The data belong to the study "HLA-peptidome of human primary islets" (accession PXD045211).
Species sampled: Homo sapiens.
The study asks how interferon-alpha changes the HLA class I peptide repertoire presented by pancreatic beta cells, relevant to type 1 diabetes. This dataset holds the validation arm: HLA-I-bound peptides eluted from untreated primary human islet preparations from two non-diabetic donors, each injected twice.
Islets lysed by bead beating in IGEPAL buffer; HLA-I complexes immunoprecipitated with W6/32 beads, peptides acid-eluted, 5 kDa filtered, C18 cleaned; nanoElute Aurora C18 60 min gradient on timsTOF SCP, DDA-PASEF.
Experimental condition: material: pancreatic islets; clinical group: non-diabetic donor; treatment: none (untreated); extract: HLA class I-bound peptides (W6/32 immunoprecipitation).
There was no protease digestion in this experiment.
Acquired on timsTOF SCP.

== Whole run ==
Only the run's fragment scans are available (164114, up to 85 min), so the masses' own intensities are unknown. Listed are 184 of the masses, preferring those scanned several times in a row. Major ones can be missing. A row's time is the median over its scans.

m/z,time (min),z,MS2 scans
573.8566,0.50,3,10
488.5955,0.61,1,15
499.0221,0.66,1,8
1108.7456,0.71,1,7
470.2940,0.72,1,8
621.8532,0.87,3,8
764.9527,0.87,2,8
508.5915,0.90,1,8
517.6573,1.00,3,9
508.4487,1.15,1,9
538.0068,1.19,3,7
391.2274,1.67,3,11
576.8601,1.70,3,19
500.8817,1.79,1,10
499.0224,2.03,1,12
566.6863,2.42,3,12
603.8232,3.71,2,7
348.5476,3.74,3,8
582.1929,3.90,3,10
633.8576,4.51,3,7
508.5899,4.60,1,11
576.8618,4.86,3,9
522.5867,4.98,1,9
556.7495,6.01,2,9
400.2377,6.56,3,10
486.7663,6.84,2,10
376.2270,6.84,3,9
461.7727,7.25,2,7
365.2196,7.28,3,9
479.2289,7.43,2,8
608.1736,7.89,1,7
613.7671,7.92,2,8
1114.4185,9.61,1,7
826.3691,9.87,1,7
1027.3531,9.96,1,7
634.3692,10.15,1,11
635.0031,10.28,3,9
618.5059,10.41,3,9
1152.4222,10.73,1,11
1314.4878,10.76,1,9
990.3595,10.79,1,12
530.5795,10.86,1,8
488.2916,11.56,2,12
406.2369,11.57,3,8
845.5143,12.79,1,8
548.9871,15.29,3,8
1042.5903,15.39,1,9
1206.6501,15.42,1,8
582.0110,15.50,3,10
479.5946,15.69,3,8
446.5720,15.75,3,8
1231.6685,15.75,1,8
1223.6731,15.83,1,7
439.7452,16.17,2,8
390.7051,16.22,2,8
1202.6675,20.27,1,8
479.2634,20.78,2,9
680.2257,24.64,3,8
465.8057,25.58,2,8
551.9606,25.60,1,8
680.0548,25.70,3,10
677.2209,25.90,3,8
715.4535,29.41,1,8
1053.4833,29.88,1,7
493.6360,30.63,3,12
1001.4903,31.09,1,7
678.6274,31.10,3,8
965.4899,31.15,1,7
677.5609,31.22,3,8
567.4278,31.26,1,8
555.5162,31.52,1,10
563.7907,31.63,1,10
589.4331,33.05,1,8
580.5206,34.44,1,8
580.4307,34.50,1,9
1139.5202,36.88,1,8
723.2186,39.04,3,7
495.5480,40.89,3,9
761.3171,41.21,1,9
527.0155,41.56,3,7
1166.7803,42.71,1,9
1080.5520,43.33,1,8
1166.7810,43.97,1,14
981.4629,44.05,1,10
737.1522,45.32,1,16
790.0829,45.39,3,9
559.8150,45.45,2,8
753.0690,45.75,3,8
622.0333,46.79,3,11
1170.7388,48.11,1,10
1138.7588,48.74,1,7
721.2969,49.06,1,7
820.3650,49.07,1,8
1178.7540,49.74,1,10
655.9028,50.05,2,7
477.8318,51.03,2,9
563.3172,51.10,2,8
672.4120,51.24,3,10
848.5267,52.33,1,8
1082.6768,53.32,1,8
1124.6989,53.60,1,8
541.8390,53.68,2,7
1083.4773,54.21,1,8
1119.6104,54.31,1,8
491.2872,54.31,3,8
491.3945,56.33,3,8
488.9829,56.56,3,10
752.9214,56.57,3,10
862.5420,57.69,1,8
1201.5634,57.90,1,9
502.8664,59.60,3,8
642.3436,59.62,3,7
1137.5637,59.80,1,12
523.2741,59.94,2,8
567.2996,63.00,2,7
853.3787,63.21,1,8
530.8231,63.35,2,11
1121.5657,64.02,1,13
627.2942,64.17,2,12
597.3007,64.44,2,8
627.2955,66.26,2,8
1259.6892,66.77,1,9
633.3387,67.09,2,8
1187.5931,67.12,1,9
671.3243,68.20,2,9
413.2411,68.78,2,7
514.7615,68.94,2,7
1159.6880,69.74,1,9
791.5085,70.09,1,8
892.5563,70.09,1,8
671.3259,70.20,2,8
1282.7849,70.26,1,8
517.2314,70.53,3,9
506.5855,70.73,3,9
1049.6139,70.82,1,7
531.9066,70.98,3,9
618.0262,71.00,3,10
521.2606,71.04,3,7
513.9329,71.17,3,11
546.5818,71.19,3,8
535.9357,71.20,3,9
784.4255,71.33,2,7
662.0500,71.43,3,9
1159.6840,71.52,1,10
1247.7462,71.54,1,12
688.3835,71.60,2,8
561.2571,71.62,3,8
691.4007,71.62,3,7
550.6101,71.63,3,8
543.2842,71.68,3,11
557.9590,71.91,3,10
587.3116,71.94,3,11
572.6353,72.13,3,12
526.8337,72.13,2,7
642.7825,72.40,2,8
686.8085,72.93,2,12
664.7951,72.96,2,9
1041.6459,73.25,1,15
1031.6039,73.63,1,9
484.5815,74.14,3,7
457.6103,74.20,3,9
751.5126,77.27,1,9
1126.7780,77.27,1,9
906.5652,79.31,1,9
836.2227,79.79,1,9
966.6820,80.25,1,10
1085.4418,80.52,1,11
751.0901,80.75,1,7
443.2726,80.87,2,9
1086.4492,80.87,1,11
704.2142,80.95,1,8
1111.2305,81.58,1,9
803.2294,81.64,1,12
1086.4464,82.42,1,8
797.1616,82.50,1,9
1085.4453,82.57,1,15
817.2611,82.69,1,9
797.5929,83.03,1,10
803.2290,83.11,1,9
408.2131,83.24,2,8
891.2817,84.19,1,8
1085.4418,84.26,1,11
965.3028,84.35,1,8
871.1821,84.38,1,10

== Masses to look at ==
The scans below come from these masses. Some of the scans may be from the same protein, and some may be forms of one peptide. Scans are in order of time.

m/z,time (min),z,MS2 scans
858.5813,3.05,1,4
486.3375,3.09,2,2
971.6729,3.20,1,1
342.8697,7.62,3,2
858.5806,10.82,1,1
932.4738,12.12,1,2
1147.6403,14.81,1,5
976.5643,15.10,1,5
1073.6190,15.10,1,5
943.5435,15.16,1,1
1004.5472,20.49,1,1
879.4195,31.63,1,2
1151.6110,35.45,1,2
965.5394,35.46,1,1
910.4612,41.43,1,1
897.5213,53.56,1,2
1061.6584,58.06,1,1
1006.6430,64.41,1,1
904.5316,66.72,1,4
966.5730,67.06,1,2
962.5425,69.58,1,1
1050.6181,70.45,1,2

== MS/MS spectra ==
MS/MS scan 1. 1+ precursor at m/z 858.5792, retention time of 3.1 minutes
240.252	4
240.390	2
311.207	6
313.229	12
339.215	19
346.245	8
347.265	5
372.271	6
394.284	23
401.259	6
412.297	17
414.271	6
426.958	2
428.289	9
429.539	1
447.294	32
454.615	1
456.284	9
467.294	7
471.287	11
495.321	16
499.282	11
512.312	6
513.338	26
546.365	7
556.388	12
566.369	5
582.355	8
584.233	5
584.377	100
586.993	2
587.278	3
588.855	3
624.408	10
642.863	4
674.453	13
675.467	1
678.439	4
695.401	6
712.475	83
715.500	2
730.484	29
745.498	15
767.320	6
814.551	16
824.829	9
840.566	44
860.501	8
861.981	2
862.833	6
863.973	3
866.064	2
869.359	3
Fragment matches: b3 = 313.229; y3 = 346.245; b4-H2O = 394.284; b4 = 412.297; y4 = 447.294; b5-H2O = 495.321; b5 = 513.338; y5 = 546.365; a6 = 556.388; b6-H2O = 566.369; b6 = 584.377; y6 = 674.453; y6 isotope = 675.467; b7 = 712.475; y7 = 745.498; precursor-H2O = 840.566
Best match: IAKVTAKK [confident]

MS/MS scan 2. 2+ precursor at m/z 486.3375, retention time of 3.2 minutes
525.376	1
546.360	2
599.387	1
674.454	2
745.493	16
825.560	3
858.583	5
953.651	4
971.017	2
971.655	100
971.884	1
Compared with scan 1, the neutral mass is about 113.09 Da heavier. Recurring here: scan 1's y5, y6 and y7. Shifted by that mass: scan 1's b4 to 525.376 (b5 here), b7 to 825.560 (b8 here).
Fragment matches: b5 = 525.376; y5 = 546.360; y6 = 674.454; y7 = 745.493; b8 = 825.560; y8 = 858.583; precursor = 971.655
Best match: IIAKVTAKK [fairly confident]

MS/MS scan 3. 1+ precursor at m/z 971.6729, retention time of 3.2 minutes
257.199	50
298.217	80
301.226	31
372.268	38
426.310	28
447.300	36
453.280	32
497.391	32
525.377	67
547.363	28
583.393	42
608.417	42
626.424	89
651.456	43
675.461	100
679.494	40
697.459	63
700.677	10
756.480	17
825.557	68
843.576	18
Compared with scan 1, this peptide measures about 113.09 Da heavier. Shared peaks include scan 1's y4. Moved by the same mass: scan 1's b5 to 626.424 (b6 here), b6 to 697.459 (b7 here), b7 to 825.557 (b8 here).
Fragment matches: y2-H2O = 257.199; b3 = 298.217; b4 = 426.310; y4 = 447.300; b5 = 525.377; b6-H2O = 608.417; b6 = 626.424; b7 = 697.459; b8 = 825.557
Best match: IIAKVTAKK [confident]

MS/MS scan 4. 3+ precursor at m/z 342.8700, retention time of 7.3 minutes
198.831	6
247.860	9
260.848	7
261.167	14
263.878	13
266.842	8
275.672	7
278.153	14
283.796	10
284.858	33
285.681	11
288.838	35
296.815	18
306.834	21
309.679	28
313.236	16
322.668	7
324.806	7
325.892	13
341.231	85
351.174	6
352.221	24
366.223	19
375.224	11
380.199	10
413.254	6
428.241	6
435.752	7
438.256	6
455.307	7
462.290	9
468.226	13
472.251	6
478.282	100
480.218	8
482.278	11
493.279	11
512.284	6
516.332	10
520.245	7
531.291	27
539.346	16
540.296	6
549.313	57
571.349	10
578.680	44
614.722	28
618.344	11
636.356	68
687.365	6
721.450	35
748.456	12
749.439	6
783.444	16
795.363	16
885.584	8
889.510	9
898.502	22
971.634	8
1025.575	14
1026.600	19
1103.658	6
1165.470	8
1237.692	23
Fragment matches: y2 = 278.153; b6-H2O(2+) = 309.679; a3 = 313.236; b3 = 341.231; b7-H2O(2+) = 366.223; b7(2+) = 375.224; y8(2+) = 435.752; b4 = 478.282; y5-H2O = 531.291; b5 = 549.313; b6-H2O = 618.344; b6 = 636.356; a7 = 721.450; b7 = 749.439; precursor = 1026.600
Best match: RLAHASIMK [confident]

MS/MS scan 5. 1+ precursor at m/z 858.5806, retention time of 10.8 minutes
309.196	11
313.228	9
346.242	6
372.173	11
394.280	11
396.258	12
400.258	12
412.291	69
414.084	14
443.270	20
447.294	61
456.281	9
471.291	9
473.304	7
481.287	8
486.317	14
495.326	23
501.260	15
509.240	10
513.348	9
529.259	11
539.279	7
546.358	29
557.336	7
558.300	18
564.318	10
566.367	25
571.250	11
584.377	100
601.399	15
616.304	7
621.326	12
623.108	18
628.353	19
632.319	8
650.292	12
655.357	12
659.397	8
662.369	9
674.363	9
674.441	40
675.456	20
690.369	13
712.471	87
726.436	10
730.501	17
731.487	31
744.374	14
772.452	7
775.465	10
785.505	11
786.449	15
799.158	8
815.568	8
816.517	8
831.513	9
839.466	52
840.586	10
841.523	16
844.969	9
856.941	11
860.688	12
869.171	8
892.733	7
Same precursor as scan 1, but 8 min later. Recurring here: that scan's b4, b5, b6, b7, y3, y4, y5 and y6.
Fragment matches: b3 = 313.228; y3 = 346.242; b4-H2O = 394.280; internal-AKVT = 400.258; b4 = 412.291; y4 = 447.294; b5-H2O = 495.326; b5 = 513.348; y5 = 546.358; b6-H2O = 566.367; b6 = 584.377; y6 = 674.441; y6 isotope = 675.456; b7 = 712.471; precursor-H2O = 840.586
Best match: IAKVTAKK [confident]

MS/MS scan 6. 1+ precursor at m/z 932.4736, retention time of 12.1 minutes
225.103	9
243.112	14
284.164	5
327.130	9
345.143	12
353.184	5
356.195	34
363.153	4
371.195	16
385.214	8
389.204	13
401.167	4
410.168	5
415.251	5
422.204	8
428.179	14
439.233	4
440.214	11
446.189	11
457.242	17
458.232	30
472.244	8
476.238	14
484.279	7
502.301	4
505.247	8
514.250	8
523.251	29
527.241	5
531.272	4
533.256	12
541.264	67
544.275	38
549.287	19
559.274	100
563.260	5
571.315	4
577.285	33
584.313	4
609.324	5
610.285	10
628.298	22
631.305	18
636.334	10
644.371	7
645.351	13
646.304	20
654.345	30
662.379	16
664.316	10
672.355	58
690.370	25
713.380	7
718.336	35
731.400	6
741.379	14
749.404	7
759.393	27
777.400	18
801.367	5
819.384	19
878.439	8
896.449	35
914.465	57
Fragment matches: y2-H2O = 225.103; y2 = 243.112; y3 = 356.195; internal-TSSS = 363.153; b4-H2O = 371.195; b4 = 389.204; y4-H2O = 439.233; y4 = 457.242; b5-H2O = 458.232; b5 = 476.238; y5 = 544.275; a6 = 549.287; b6-H2O = 559.274; b6 = 577.285; y6 = 631.305; a7 = 662.379; b7-H2O = 672.355; b7 = 690.370; y7 = 718.336; a8 = 749.404; b8-H2O = 759.393; b8 = 777.400; y8-H2O = 801.367; y8 = 819.384; precursor-H2O = 914.465
Best match: ITSSSTISH [confident]

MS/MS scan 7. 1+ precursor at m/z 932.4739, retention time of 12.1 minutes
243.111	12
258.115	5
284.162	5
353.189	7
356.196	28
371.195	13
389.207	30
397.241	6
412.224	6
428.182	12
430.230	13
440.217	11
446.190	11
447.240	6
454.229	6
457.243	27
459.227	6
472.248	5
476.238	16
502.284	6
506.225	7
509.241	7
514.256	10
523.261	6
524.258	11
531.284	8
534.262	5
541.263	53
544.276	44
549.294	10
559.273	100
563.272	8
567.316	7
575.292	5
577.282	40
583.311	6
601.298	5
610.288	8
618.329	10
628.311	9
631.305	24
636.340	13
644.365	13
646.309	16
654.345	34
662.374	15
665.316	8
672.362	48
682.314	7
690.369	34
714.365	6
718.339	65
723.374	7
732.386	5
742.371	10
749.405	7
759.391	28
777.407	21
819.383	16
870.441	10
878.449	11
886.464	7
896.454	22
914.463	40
The same precursor as scan 6 and at about the same time. The peaks in common include that scan's b8, y2, y3, y4, y5, y6, y7 and y8.
Fragment matches: y2 = 243.111; y3 = 356.196; b4-H2O = 371.195; b4 = 389.207; y4 = 457.243; b5 = 476.238; y5 = 544.276; a6 = 549.294; b6-H2O = 559.273; b6 = 577.282; y6 = 631.305; a7 = 662.374; b7-H2O = 672.362; b7 = 690.369; y7 = 718.339; a8 = 749.405; b8-H2O = 759.391; b8 = 777.407; y8 = 819.383; precursor-H2O = 914.463
Best match: ITSSSTISH [confident]

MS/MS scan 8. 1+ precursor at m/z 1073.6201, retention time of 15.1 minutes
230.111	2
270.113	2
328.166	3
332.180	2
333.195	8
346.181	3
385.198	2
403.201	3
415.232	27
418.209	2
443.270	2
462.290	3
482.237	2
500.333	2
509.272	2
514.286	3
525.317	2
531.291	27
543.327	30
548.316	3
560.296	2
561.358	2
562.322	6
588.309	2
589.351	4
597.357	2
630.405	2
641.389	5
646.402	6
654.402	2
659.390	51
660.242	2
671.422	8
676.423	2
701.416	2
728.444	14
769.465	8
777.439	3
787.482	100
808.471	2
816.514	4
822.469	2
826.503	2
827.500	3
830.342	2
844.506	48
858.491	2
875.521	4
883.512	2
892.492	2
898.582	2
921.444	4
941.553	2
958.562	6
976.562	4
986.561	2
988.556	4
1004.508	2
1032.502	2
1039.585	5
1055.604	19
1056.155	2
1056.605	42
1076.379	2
Fragment matches: y2 = 230.111; internal-FGK = 333.195; b3 = 346.181; b4 = 403.201; y4 = 415.232; b5 = 531.291; y5 = 543.327; b6-H2O = 641.389; y6-NH3 = 654.402; b6 = 659.390; y6 = 671.422; y7 = 728.444; b7-H2O = 769.465; b7 = 787.482; a8 = 816.514; b8-H2O = 826.503; b8 = 844.506; y8-NH3 = 858.491; y8 = 875.521; b9 = 941.553; y9-H2O = 958.562; y9 = 976.562; precursor-H2O = 1055.604; precursor-NH3 = 1056.605
Best match: PTFGKKKGPN [confident]

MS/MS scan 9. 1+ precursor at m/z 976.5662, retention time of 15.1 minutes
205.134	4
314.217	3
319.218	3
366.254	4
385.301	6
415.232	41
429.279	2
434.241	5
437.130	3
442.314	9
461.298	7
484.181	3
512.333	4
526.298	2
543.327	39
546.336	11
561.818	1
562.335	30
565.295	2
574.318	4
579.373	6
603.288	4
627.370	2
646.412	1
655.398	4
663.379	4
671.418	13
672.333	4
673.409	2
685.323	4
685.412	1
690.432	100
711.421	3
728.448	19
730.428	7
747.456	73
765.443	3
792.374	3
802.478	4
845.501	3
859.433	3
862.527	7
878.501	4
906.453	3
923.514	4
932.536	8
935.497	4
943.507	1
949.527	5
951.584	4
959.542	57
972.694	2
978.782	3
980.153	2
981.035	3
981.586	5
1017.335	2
Against scan 8, this peptide measures about 97.05 Da lighter. The peaks in common include that scan's y4, y5, y6 and y7. Shifted by that mass: scan 8's b5 to 434.241 (b4 here), b6 to 562.335 (b5 here), b7 to 690.432 (b6 here), b8 to 747.456 (b7 here).
Fragment matches: internal-GKK = 314.217; y4 = 415.232; b4 = 434.241; internal-GKKK = 442.314; y5-NH3 = 526.298; y5 = 543.327; b5 = 562.335; y6 = 671.418; b6-NH3 = 673.409; b6 = 690.432; y7-NH3 = 711.421; y7 = 728.448; b7-NH3 = 730.428; b7 = 747.456; precursor-NH3 = 959.542
Best match: TFGKKKGPN [confident]

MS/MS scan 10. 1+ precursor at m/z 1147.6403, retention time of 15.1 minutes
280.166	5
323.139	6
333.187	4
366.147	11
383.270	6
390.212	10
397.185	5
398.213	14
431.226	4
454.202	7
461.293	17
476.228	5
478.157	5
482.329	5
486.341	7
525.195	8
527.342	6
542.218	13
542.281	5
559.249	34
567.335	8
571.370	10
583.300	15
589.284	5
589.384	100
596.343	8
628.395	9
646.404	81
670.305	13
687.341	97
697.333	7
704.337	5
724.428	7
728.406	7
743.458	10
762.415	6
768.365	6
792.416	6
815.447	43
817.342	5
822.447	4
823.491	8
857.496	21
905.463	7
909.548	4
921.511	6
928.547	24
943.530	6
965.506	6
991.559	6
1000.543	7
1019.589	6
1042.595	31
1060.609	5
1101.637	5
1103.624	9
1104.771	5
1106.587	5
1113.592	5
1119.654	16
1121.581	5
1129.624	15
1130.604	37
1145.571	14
Fragment matches: b3 = 333.187; internal-PNAN = 397.185; b4 = 461.293; y6-NH3 = 542.218; y6 = 559.249; b5-H2O = 571.370; b5 = 589.384; b6-H2O = 628.395; b6 = 646.404; y7-NH3 = 670.305; y7 = 687.341; b7 = 743.458; y8 = 815.447; b8 = 857.496; b9 = 928.547; y9 = 943.530; y10 = 1000.543; b10 = 1042.595; precursor-H2O = 1129.624; precursor-NH3 = 1130.604
Best match: FGKKKGPNANS [confident]

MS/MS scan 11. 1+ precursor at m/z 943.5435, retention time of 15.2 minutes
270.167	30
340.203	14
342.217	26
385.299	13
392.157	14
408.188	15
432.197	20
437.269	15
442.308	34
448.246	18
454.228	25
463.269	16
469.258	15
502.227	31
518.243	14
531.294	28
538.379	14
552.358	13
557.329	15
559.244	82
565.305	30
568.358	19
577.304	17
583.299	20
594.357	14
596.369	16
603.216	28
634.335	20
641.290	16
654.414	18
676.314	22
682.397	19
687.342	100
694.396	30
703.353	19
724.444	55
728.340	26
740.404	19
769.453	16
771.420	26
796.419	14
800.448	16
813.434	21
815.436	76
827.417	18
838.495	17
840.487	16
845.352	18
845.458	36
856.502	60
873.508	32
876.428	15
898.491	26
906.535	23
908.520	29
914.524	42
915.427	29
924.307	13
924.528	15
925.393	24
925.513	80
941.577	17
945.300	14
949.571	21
Relative to scan 10, the neutral mass is about 204.10 Da lighter. Recurring here: scan 10's y6, y7 and y8. Moved by the same mass: scan 10's b6 to 442.308 (b4 here), b9 to 724.444 (b7 here), b10 to 838.495 (b8 here).
Fragment matches: b3 = 385.299; b4 = 442.308; y5 = 502.227; y6 = 559.244; y7 = 687.342; b7 = 724.444; y8 = 815.436; b8 = 838.495; precursor-H2O = 925.513
Best match: KKKGPNANS [confident]

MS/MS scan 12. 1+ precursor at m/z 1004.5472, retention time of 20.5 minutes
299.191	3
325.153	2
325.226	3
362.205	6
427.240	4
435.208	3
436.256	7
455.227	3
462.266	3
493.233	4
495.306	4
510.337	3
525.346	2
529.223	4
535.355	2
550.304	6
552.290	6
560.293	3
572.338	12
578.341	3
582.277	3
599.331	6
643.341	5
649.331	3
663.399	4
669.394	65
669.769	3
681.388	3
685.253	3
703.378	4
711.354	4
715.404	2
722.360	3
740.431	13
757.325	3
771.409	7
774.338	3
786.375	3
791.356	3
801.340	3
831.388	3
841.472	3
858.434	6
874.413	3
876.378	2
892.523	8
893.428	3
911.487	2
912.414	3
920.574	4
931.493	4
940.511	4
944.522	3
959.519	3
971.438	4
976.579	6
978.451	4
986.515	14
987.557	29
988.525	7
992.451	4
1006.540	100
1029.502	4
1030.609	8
Fragment matches: y3 = 362.205; internal-PPLQ = 436.256; y5 = 572.338; b6 = 643.341; y6 = 669.394; y7 = 740.431; b7 = 771.409; y8 = 841.472; b8 = 858.434; precursor-H2O = 986.515
Best match: YTAPPLQSK [confident]

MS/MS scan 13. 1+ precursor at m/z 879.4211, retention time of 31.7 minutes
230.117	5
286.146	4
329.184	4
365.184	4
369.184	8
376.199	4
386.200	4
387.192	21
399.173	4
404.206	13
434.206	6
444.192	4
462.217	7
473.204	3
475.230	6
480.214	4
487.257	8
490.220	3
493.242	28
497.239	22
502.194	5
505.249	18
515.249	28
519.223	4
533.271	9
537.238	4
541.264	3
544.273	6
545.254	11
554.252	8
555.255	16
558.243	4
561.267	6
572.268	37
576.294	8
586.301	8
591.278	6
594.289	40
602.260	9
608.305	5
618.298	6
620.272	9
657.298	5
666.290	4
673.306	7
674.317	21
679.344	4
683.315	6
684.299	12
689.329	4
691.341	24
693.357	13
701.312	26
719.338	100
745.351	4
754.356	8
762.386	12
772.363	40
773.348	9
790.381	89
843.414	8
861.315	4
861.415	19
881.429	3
Fragment matches: internal-TQ = 230.117; b3 = 286.146; internal-VTQ = 329.184; y4 = 365.184; b4-H2O = 369.184; internal-VTQG = 386.200; b4 = 387.192; internal-TQGF = 434.206; a5 = 487.257; y5 = 493.242; b5-H2O = 497.239; b5 = 515.249; a6 = 544.273; b6-H2O = 554.252; b6-NH3 = 555.255; b6 = 572.268; y6 = 594.289; a7 = 691.341; y7 = 693.357; b7 = 719.338; a8 = 762.386; b8-H2O = 772.363; b8-NH3 = 773.348; b8 = 790.381; precursor-H2O = 861.415
Best match: GEVTQGFAA [confident]

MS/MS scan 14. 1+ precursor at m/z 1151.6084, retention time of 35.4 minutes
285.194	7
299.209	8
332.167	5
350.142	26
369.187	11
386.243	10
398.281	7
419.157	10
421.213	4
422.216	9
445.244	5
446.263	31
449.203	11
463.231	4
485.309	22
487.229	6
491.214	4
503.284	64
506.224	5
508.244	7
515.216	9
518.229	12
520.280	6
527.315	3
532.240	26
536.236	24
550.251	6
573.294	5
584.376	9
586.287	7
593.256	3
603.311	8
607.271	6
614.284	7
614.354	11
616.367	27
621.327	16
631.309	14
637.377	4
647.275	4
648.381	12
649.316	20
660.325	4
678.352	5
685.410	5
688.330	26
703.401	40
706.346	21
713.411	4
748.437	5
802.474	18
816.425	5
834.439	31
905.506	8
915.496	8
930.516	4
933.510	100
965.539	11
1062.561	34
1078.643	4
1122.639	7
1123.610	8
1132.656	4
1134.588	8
Fragment matches: internal-GKV = 285.194; internal-LGK = 299.209; b3 = 350.142; internal-SLGK = 386.243; internal-LGKV = 398.281; a4 = 421.213; y4 = 446.263; b4 = 449.203; y5 = 503.284; a5 = 508.244; b5-H2O = 518.229; b5 = 536.236; y6 = 616.367; a6 = 621.327; b6-H2O = 631.309; b6 = 649.316; a7 = 678.352; b7-H2O = 688.330; y7 = 703.401; b7 = 706.346; y8 = 802.474; b8-H2O = 816.425; b8 = 834.439; a9 = 905.506; b9-H2O = 915.496; b9 = 933.510; y9 = 965.539; b10 = 1062.561; precursor-NH3 = 1134.588
Best match: GEYVSLGKVEA [confident]

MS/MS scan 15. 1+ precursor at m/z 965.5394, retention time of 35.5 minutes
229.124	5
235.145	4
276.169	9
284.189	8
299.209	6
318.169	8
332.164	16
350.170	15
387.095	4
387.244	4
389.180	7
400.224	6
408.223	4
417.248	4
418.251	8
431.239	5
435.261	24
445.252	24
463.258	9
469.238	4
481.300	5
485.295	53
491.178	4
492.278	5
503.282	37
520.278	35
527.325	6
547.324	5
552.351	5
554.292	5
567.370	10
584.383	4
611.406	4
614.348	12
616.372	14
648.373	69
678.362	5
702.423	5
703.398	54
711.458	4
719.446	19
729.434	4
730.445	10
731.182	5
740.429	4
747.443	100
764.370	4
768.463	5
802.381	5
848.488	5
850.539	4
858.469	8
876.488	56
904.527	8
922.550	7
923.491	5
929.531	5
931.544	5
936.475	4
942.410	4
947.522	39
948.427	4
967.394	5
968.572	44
Compared with scan 14, the neutral mass is about 186.07 Da lighter. Shared peaks include scan 14's y5, y6 and y7. Shifted by that mass: that scan's b5 to 350.170 (b3 here), b6 to 463.258 (b4 here), b7 to 520.278 (b5 here), b8 to 648.373 (b6 here), b9 to 747.443 (b7 here).
Fragment matches: a2 = 235.145; internal-LGK = 299.209; y3 = 318.169; b3 = 350.170; a4 = 435.261; b4-H2O = 445.252; b4 = 463.258; a5 = 492.278; y5 = 503.282; b5 = 520.278; y6 = 616.372; b6 = 648.373; y7 = 703.398; a7 = 719.446; b7-H2O = 729.434; b7 = 747.443; a8 = 848.488; b8-H2O = 858.469; b8 = 876.488; precursor-H2O = 947.522
Best match: YVSLGKVEA [confident]

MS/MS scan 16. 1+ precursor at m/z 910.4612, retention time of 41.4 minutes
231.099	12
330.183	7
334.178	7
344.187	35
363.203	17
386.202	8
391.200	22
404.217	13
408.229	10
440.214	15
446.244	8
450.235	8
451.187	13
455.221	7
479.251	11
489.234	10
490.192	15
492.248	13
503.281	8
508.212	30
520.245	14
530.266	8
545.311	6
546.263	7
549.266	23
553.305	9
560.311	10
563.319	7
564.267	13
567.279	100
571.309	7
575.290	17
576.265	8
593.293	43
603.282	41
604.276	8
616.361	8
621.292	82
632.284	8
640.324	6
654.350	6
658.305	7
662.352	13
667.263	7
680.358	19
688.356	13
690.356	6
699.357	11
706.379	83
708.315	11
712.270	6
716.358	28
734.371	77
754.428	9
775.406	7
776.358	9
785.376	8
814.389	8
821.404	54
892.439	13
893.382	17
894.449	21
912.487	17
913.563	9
Fragment matches: b2 = 231.099; internal-IYG = 334.178; b3 = 344.187; y5-H2O = 386.202; internal-IYGG = 391.200; y5 = 404.217; b4-H2O = 489.234; b5-H2O = 546.263; y6-H2O = 549.266; b5 = 564.267; y6 = 567.279; a6 = 593.293; b6-H2O = 603.282; b6-H2O isotope = 604.276; b6 = 621.292; y7-H2O = 662.352; y7 = 680.358; a7 = 706.379; b7-H2O = 716.358; b7 = 734.371; b8 = 821.404; precursor-H2O = 892.439
Best match: TEIYGGLSA [confident]

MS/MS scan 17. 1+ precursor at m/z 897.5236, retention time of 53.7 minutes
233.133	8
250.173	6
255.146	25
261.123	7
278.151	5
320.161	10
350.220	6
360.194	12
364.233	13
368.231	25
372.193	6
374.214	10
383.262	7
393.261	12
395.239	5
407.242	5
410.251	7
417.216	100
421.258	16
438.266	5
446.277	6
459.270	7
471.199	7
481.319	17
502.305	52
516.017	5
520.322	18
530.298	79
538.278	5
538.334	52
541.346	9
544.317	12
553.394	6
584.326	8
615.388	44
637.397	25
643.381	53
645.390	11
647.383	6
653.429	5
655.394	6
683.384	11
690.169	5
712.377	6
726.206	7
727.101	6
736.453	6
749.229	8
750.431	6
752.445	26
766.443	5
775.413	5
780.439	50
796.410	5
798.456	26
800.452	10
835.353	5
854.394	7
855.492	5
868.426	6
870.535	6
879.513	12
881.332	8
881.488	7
Fragment matches: a2 = 233.133; y2 = 255.146; b2 = 261.123; internal-YVG = 320.161; y3-H2O = 350.220; b3 = 360.194; internal-ILH = 364.233; y3 = 368.231; internal-VGIL = 383.262; b4 = 417.216; internal-GILH = 421.258; y4 = 481.319; a5 = 502.305; b5 = 530.298; y5 = 538.334; a6 = 615.388; y6 = 637.397; b6 = 643.381; a7 = 752.445; b7 = 780.439; y7 = 800.452; precursor-H2O = 879.513
Best match: PYVGILHV [confident]

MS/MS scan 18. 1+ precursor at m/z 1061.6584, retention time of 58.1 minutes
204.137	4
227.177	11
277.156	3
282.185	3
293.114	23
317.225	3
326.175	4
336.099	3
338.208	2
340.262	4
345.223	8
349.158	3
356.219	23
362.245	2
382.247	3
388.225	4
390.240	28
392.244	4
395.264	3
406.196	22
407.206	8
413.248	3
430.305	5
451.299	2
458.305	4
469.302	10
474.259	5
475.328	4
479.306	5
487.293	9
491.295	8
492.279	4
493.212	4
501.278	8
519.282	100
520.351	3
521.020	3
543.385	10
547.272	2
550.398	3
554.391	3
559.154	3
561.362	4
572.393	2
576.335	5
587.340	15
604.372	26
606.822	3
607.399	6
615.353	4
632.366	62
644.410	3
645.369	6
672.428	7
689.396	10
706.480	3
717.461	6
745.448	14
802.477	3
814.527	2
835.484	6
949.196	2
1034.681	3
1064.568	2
Fragment matches: y2 = 204.137; b2 = 227.177; internal-LY = 277.156; internal-YE = 293.114; y3 = 317.225; internal-EIL-H2O = 338.208; internal-ILL = 340.262; internal-EIL = 356.219; a3 = 362.245; b3 = 390.240; internal-LYE = 406.196; internal-LYE isotope = 407.206; y4 = 430.305; internal-EILL = 469.302; b4-H2O = 501.278; b4 = 519.282; y5 = 543.385; a5 = 604.372; b5 = 632.366; y6 = 672.428; a6 = 717.461; b6 = 745.448; y7 = 835.484
Best match: ILYEILLGK [confident]

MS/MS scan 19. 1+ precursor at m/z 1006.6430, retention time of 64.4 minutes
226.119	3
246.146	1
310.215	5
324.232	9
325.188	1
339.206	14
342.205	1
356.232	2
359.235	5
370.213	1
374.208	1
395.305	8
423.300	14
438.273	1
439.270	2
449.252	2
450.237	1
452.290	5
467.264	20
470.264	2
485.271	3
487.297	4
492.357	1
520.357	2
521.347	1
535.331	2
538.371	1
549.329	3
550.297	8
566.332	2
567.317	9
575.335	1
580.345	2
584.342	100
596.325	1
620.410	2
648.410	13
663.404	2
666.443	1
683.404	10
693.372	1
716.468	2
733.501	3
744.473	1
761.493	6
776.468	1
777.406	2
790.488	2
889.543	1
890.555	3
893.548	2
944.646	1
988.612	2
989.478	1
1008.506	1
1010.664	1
Fragment matches: internal-PQ = 226.119; y2 = 246.146; internal-PIV = 310.215; b3 = 324.232; internal-VPQ = 325.188; internal-PQL = 339.206; y3 = 359.235; internal-QLQ = 370.213; a4 = 395.305; b4 = 423.300; internal-IVPQ = 438.273; internal-PQLQ = 467.264; y4-NH3 = 470.264; y4 = 487.297; a5 = 492.357; b5 = 520.357; internal-PIVPQ = 535.331; y5-NH3 = 567.317; y5 = 584.342; a6 = 620.410; b6 = 648.410; y6 = 683.404; a7 = 733.501; b7-NH3 = 744.473; b7 = 761.493; b8 = 889.543; y8 = 893.548; precursor-H2O = 988.612
Best match: LPIVPQLQV [confident]

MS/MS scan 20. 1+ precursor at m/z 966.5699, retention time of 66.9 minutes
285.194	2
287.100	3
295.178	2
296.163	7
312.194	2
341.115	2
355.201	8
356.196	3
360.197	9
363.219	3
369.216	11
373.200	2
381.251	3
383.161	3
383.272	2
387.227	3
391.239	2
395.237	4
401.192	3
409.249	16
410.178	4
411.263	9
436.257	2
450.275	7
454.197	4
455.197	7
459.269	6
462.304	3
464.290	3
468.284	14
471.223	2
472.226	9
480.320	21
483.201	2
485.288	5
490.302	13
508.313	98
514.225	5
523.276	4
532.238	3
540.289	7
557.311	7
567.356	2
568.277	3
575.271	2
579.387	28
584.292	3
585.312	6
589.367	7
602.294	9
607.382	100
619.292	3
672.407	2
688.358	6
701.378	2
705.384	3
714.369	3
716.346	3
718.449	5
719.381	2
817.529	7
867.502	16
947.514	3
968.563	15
Fragment matches: internal-PPT = 296.163; internal-PTL = 312.194; y3 = 360.197; b4 = 395.237; internal-PPTL = 409.249; internal-PTLV = 411.263; y4 = 459.269; a5 = 480.320; b5-H2O = 490.302; b5 = 508.313; a6 = 579.387; b6-H2O = 589.367; b6 = 607.382; b8 = 817.529; y8 = 867.502
Best match: VPPTLVPLM [confident]

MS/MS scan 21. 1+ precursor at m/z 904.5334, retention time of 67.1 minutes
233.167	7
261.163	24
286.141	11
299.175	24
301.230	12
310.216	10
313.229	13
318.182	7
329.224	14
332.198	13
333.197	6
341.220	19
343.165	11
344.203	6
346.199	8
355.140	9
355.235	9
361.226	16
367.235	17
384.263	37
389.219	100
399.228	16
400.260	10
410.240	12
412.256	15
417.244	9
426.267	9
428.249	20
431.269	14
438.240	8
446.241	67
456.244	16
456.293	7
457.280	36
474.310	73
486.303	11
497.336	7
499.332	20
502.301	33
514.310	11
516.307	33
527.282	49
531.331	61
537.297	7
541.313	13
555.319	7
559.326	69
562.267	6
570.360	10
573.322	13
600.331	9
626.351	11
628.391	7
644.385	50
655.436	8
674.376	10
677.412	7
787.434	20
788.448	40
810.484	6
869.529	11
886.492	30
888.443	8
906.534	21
Fragment matches: a2 = 233.167; b2 = 261.163; internal-GLD = 286.141; internal-AGIG = 299.175; b3 = 332.198; b3 isotope = 333.197; internal-GIGL = 341.220; y3 = 346.199; internal-LAGI = 355.235; a4 = 361.226; b4 = 389.219; internal-IGLD = 399.228; a5 = 474.310; b5 = 502.301; y5 = 516.307; a6 = 531.331; b6-H2O = 541.313; y6-H2O = 555.319; b6 = 559.326; y6 = 573.322; y7-H2O = 626.351; b8 = 787.434; precursor-H2O = 886.492
Best match: FLAGIGLDV [confident]

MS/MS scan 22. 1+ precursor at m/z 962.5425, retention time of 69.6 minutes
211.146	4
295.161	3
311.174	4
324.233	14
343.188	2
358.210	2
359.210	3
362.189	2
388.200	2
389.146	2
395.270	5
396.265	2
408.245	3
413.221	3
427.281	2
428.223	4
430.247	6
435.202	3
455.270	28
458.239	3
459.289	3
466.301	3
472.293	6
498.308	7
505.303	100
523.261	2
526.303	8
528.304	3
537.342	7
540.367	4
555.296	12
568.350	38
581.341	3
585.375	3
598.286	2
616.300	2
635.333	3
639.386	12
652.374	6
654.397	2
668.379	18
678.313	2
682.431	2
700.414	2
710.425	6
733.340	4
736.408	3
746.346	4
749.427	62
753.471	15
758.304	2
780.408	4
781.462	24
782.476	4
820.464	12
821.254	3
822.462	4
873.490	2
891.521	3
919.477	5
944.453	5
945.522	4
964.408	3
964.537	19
Fragment matches: internal-PL = 211.146; y2 = 295.161; b4 = 311.174; internal-PLL = 324.233; internal-FPL = 358.210; y3 = 408.245; internal-APFP = 413.221; a5 = 430.247; internal-PFPL = 455.270; b5 = 458.239; y4 = 505.303; b6 = 555.296; internal-PFPLL = 568.350; y5 = 652.374; b7 = 668.379; y6 = 749.427; a8 = 753.471; b8 = 781.462; b8 isotope = 782.476; y7 = 820.464; precursor-NH3 = 945.522
Best match: AAAPFPLLY [confident]

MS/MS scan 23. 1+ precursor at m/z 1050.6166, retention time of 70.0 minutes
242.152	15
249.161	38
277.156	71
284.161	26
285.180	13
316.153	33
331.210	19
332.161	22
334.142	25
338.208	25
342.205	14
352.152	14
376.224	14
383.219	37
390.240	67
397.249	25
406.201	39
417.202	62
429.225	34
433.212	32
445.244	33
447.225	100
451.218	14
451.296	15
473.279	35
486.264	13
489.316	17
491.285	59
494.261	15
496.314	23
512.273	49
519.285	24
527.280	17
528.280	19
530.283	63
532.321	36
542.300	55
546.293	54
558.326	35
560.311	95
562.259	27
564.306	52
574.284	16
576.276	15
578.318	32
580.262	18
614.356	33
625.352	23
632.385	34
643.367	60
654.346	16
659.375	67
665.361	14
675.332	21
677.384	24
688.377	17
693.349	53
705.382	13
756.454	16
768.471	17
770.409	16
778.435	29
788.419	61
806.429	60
Fragment matches: a2 = 249.161; b2 = 277.156; internal-SVE = 316.153; internal-VEL = 342.205; b3 = 390.240; internal-TSVE = 417.202; b4 = 491.285; b5 = 578.318; y6-H2O = 643.367; b6-H2O = 659.375; b6 = 677.384; y7-H2O = 756.454; a7 = 778.435; b7-H2O = 788.419; b7 = 806.429
Best match: YLITSVELL [confident]

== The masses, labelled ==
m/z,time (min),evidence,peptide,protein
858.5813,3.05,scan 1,IAKVTAKK,APOOL
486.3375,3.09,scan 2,IIAKVTAKK,APOOL
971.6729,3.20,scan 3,IIAKVTAKK,APOOL
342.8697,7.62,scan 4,RLAHASIMK,OSCP1
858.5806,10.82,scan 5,IAKVTAKK,APOOL
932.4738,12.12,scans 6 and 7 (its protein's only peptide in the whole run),ITSSSTISH,HNF1B (rests on one peptide)
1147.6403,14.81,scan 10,FGKKKGPNANS,FAU
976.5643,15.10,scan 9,TFGKKKGPN,FAU
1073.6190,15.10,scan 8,PTFGKKKGPN,FAU
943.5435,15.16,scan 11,KKKGPNANS,FAU
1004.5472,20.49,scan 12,YTAPPLQSK,APOOL
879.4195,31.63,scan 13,GEVTQGFAA,TXNRD1 (or a close relative)
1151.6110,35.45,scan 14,GEYVSLGKVEA,ACSL4 (or a close relative)
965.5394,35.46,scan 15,YVSLGKVEA,ACSL4 (or a close relative)
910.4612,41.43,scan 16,TEIYGGLSA,OSCP1
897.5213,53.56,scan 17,PYVGILHV,LEMD2
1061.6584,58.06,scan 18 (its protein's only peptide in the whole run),ILYEILLGK,TRB (or a close relative) (rests on one peptide)
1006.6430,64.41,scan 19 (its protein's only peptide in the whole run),LPIVPQLQV,MAP3K1 (rests on one peptide)
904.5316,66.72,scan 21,FLAGIGLDV,TXNRD1
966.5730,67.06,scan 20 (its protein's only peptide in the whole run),VPPTLVPLM,IRF2BP2 (rests on one peptide)
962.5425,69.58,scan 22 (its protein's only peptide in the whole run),AAAPFPLLY,BHLHE41 (rests on one peptide)
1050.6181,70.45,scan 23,YLITSVELL,ACSL4

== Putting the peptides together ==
- Scans 1, 2, 3, 5 and 12: 3 peptides of MICOS complex subunit MIC27 (APOOL, Q6UXV4). These scans cover residues 44-52 and 159-167 of its 268 residues.
- Scans 4 and 16: 2 peptides of Protein OSCP1 (OSCP1, Q8WVF1). These scans cover residues 83-91 and 154-162 of its 389 residues.
- Scans 8, 9, 10 and 11: 4 peptides of Ubiquitin-like FUBI-ribosomal protein eS30 fusion protein (FAU, P62861). These scans cover residues 121-133 of its 133 residues.
- Scans 13 and 21: 2 peptides of Thioredoxin reductase 1, cytoplasmic (TXNRD1, Q16881). These scans cover residues 358-366 and 596-604 of its 649 residues. 1 of the peptides could also come from a close relative.
- Scans 14, 15 and 23: 3 peptides of Long-chain-fatty-acid--CoA ligase 4 (ACSL4, O60488). These scans cover residues 200-208 and 580-590 of its 711 residues. 2 of the peptides could also come from a close relative.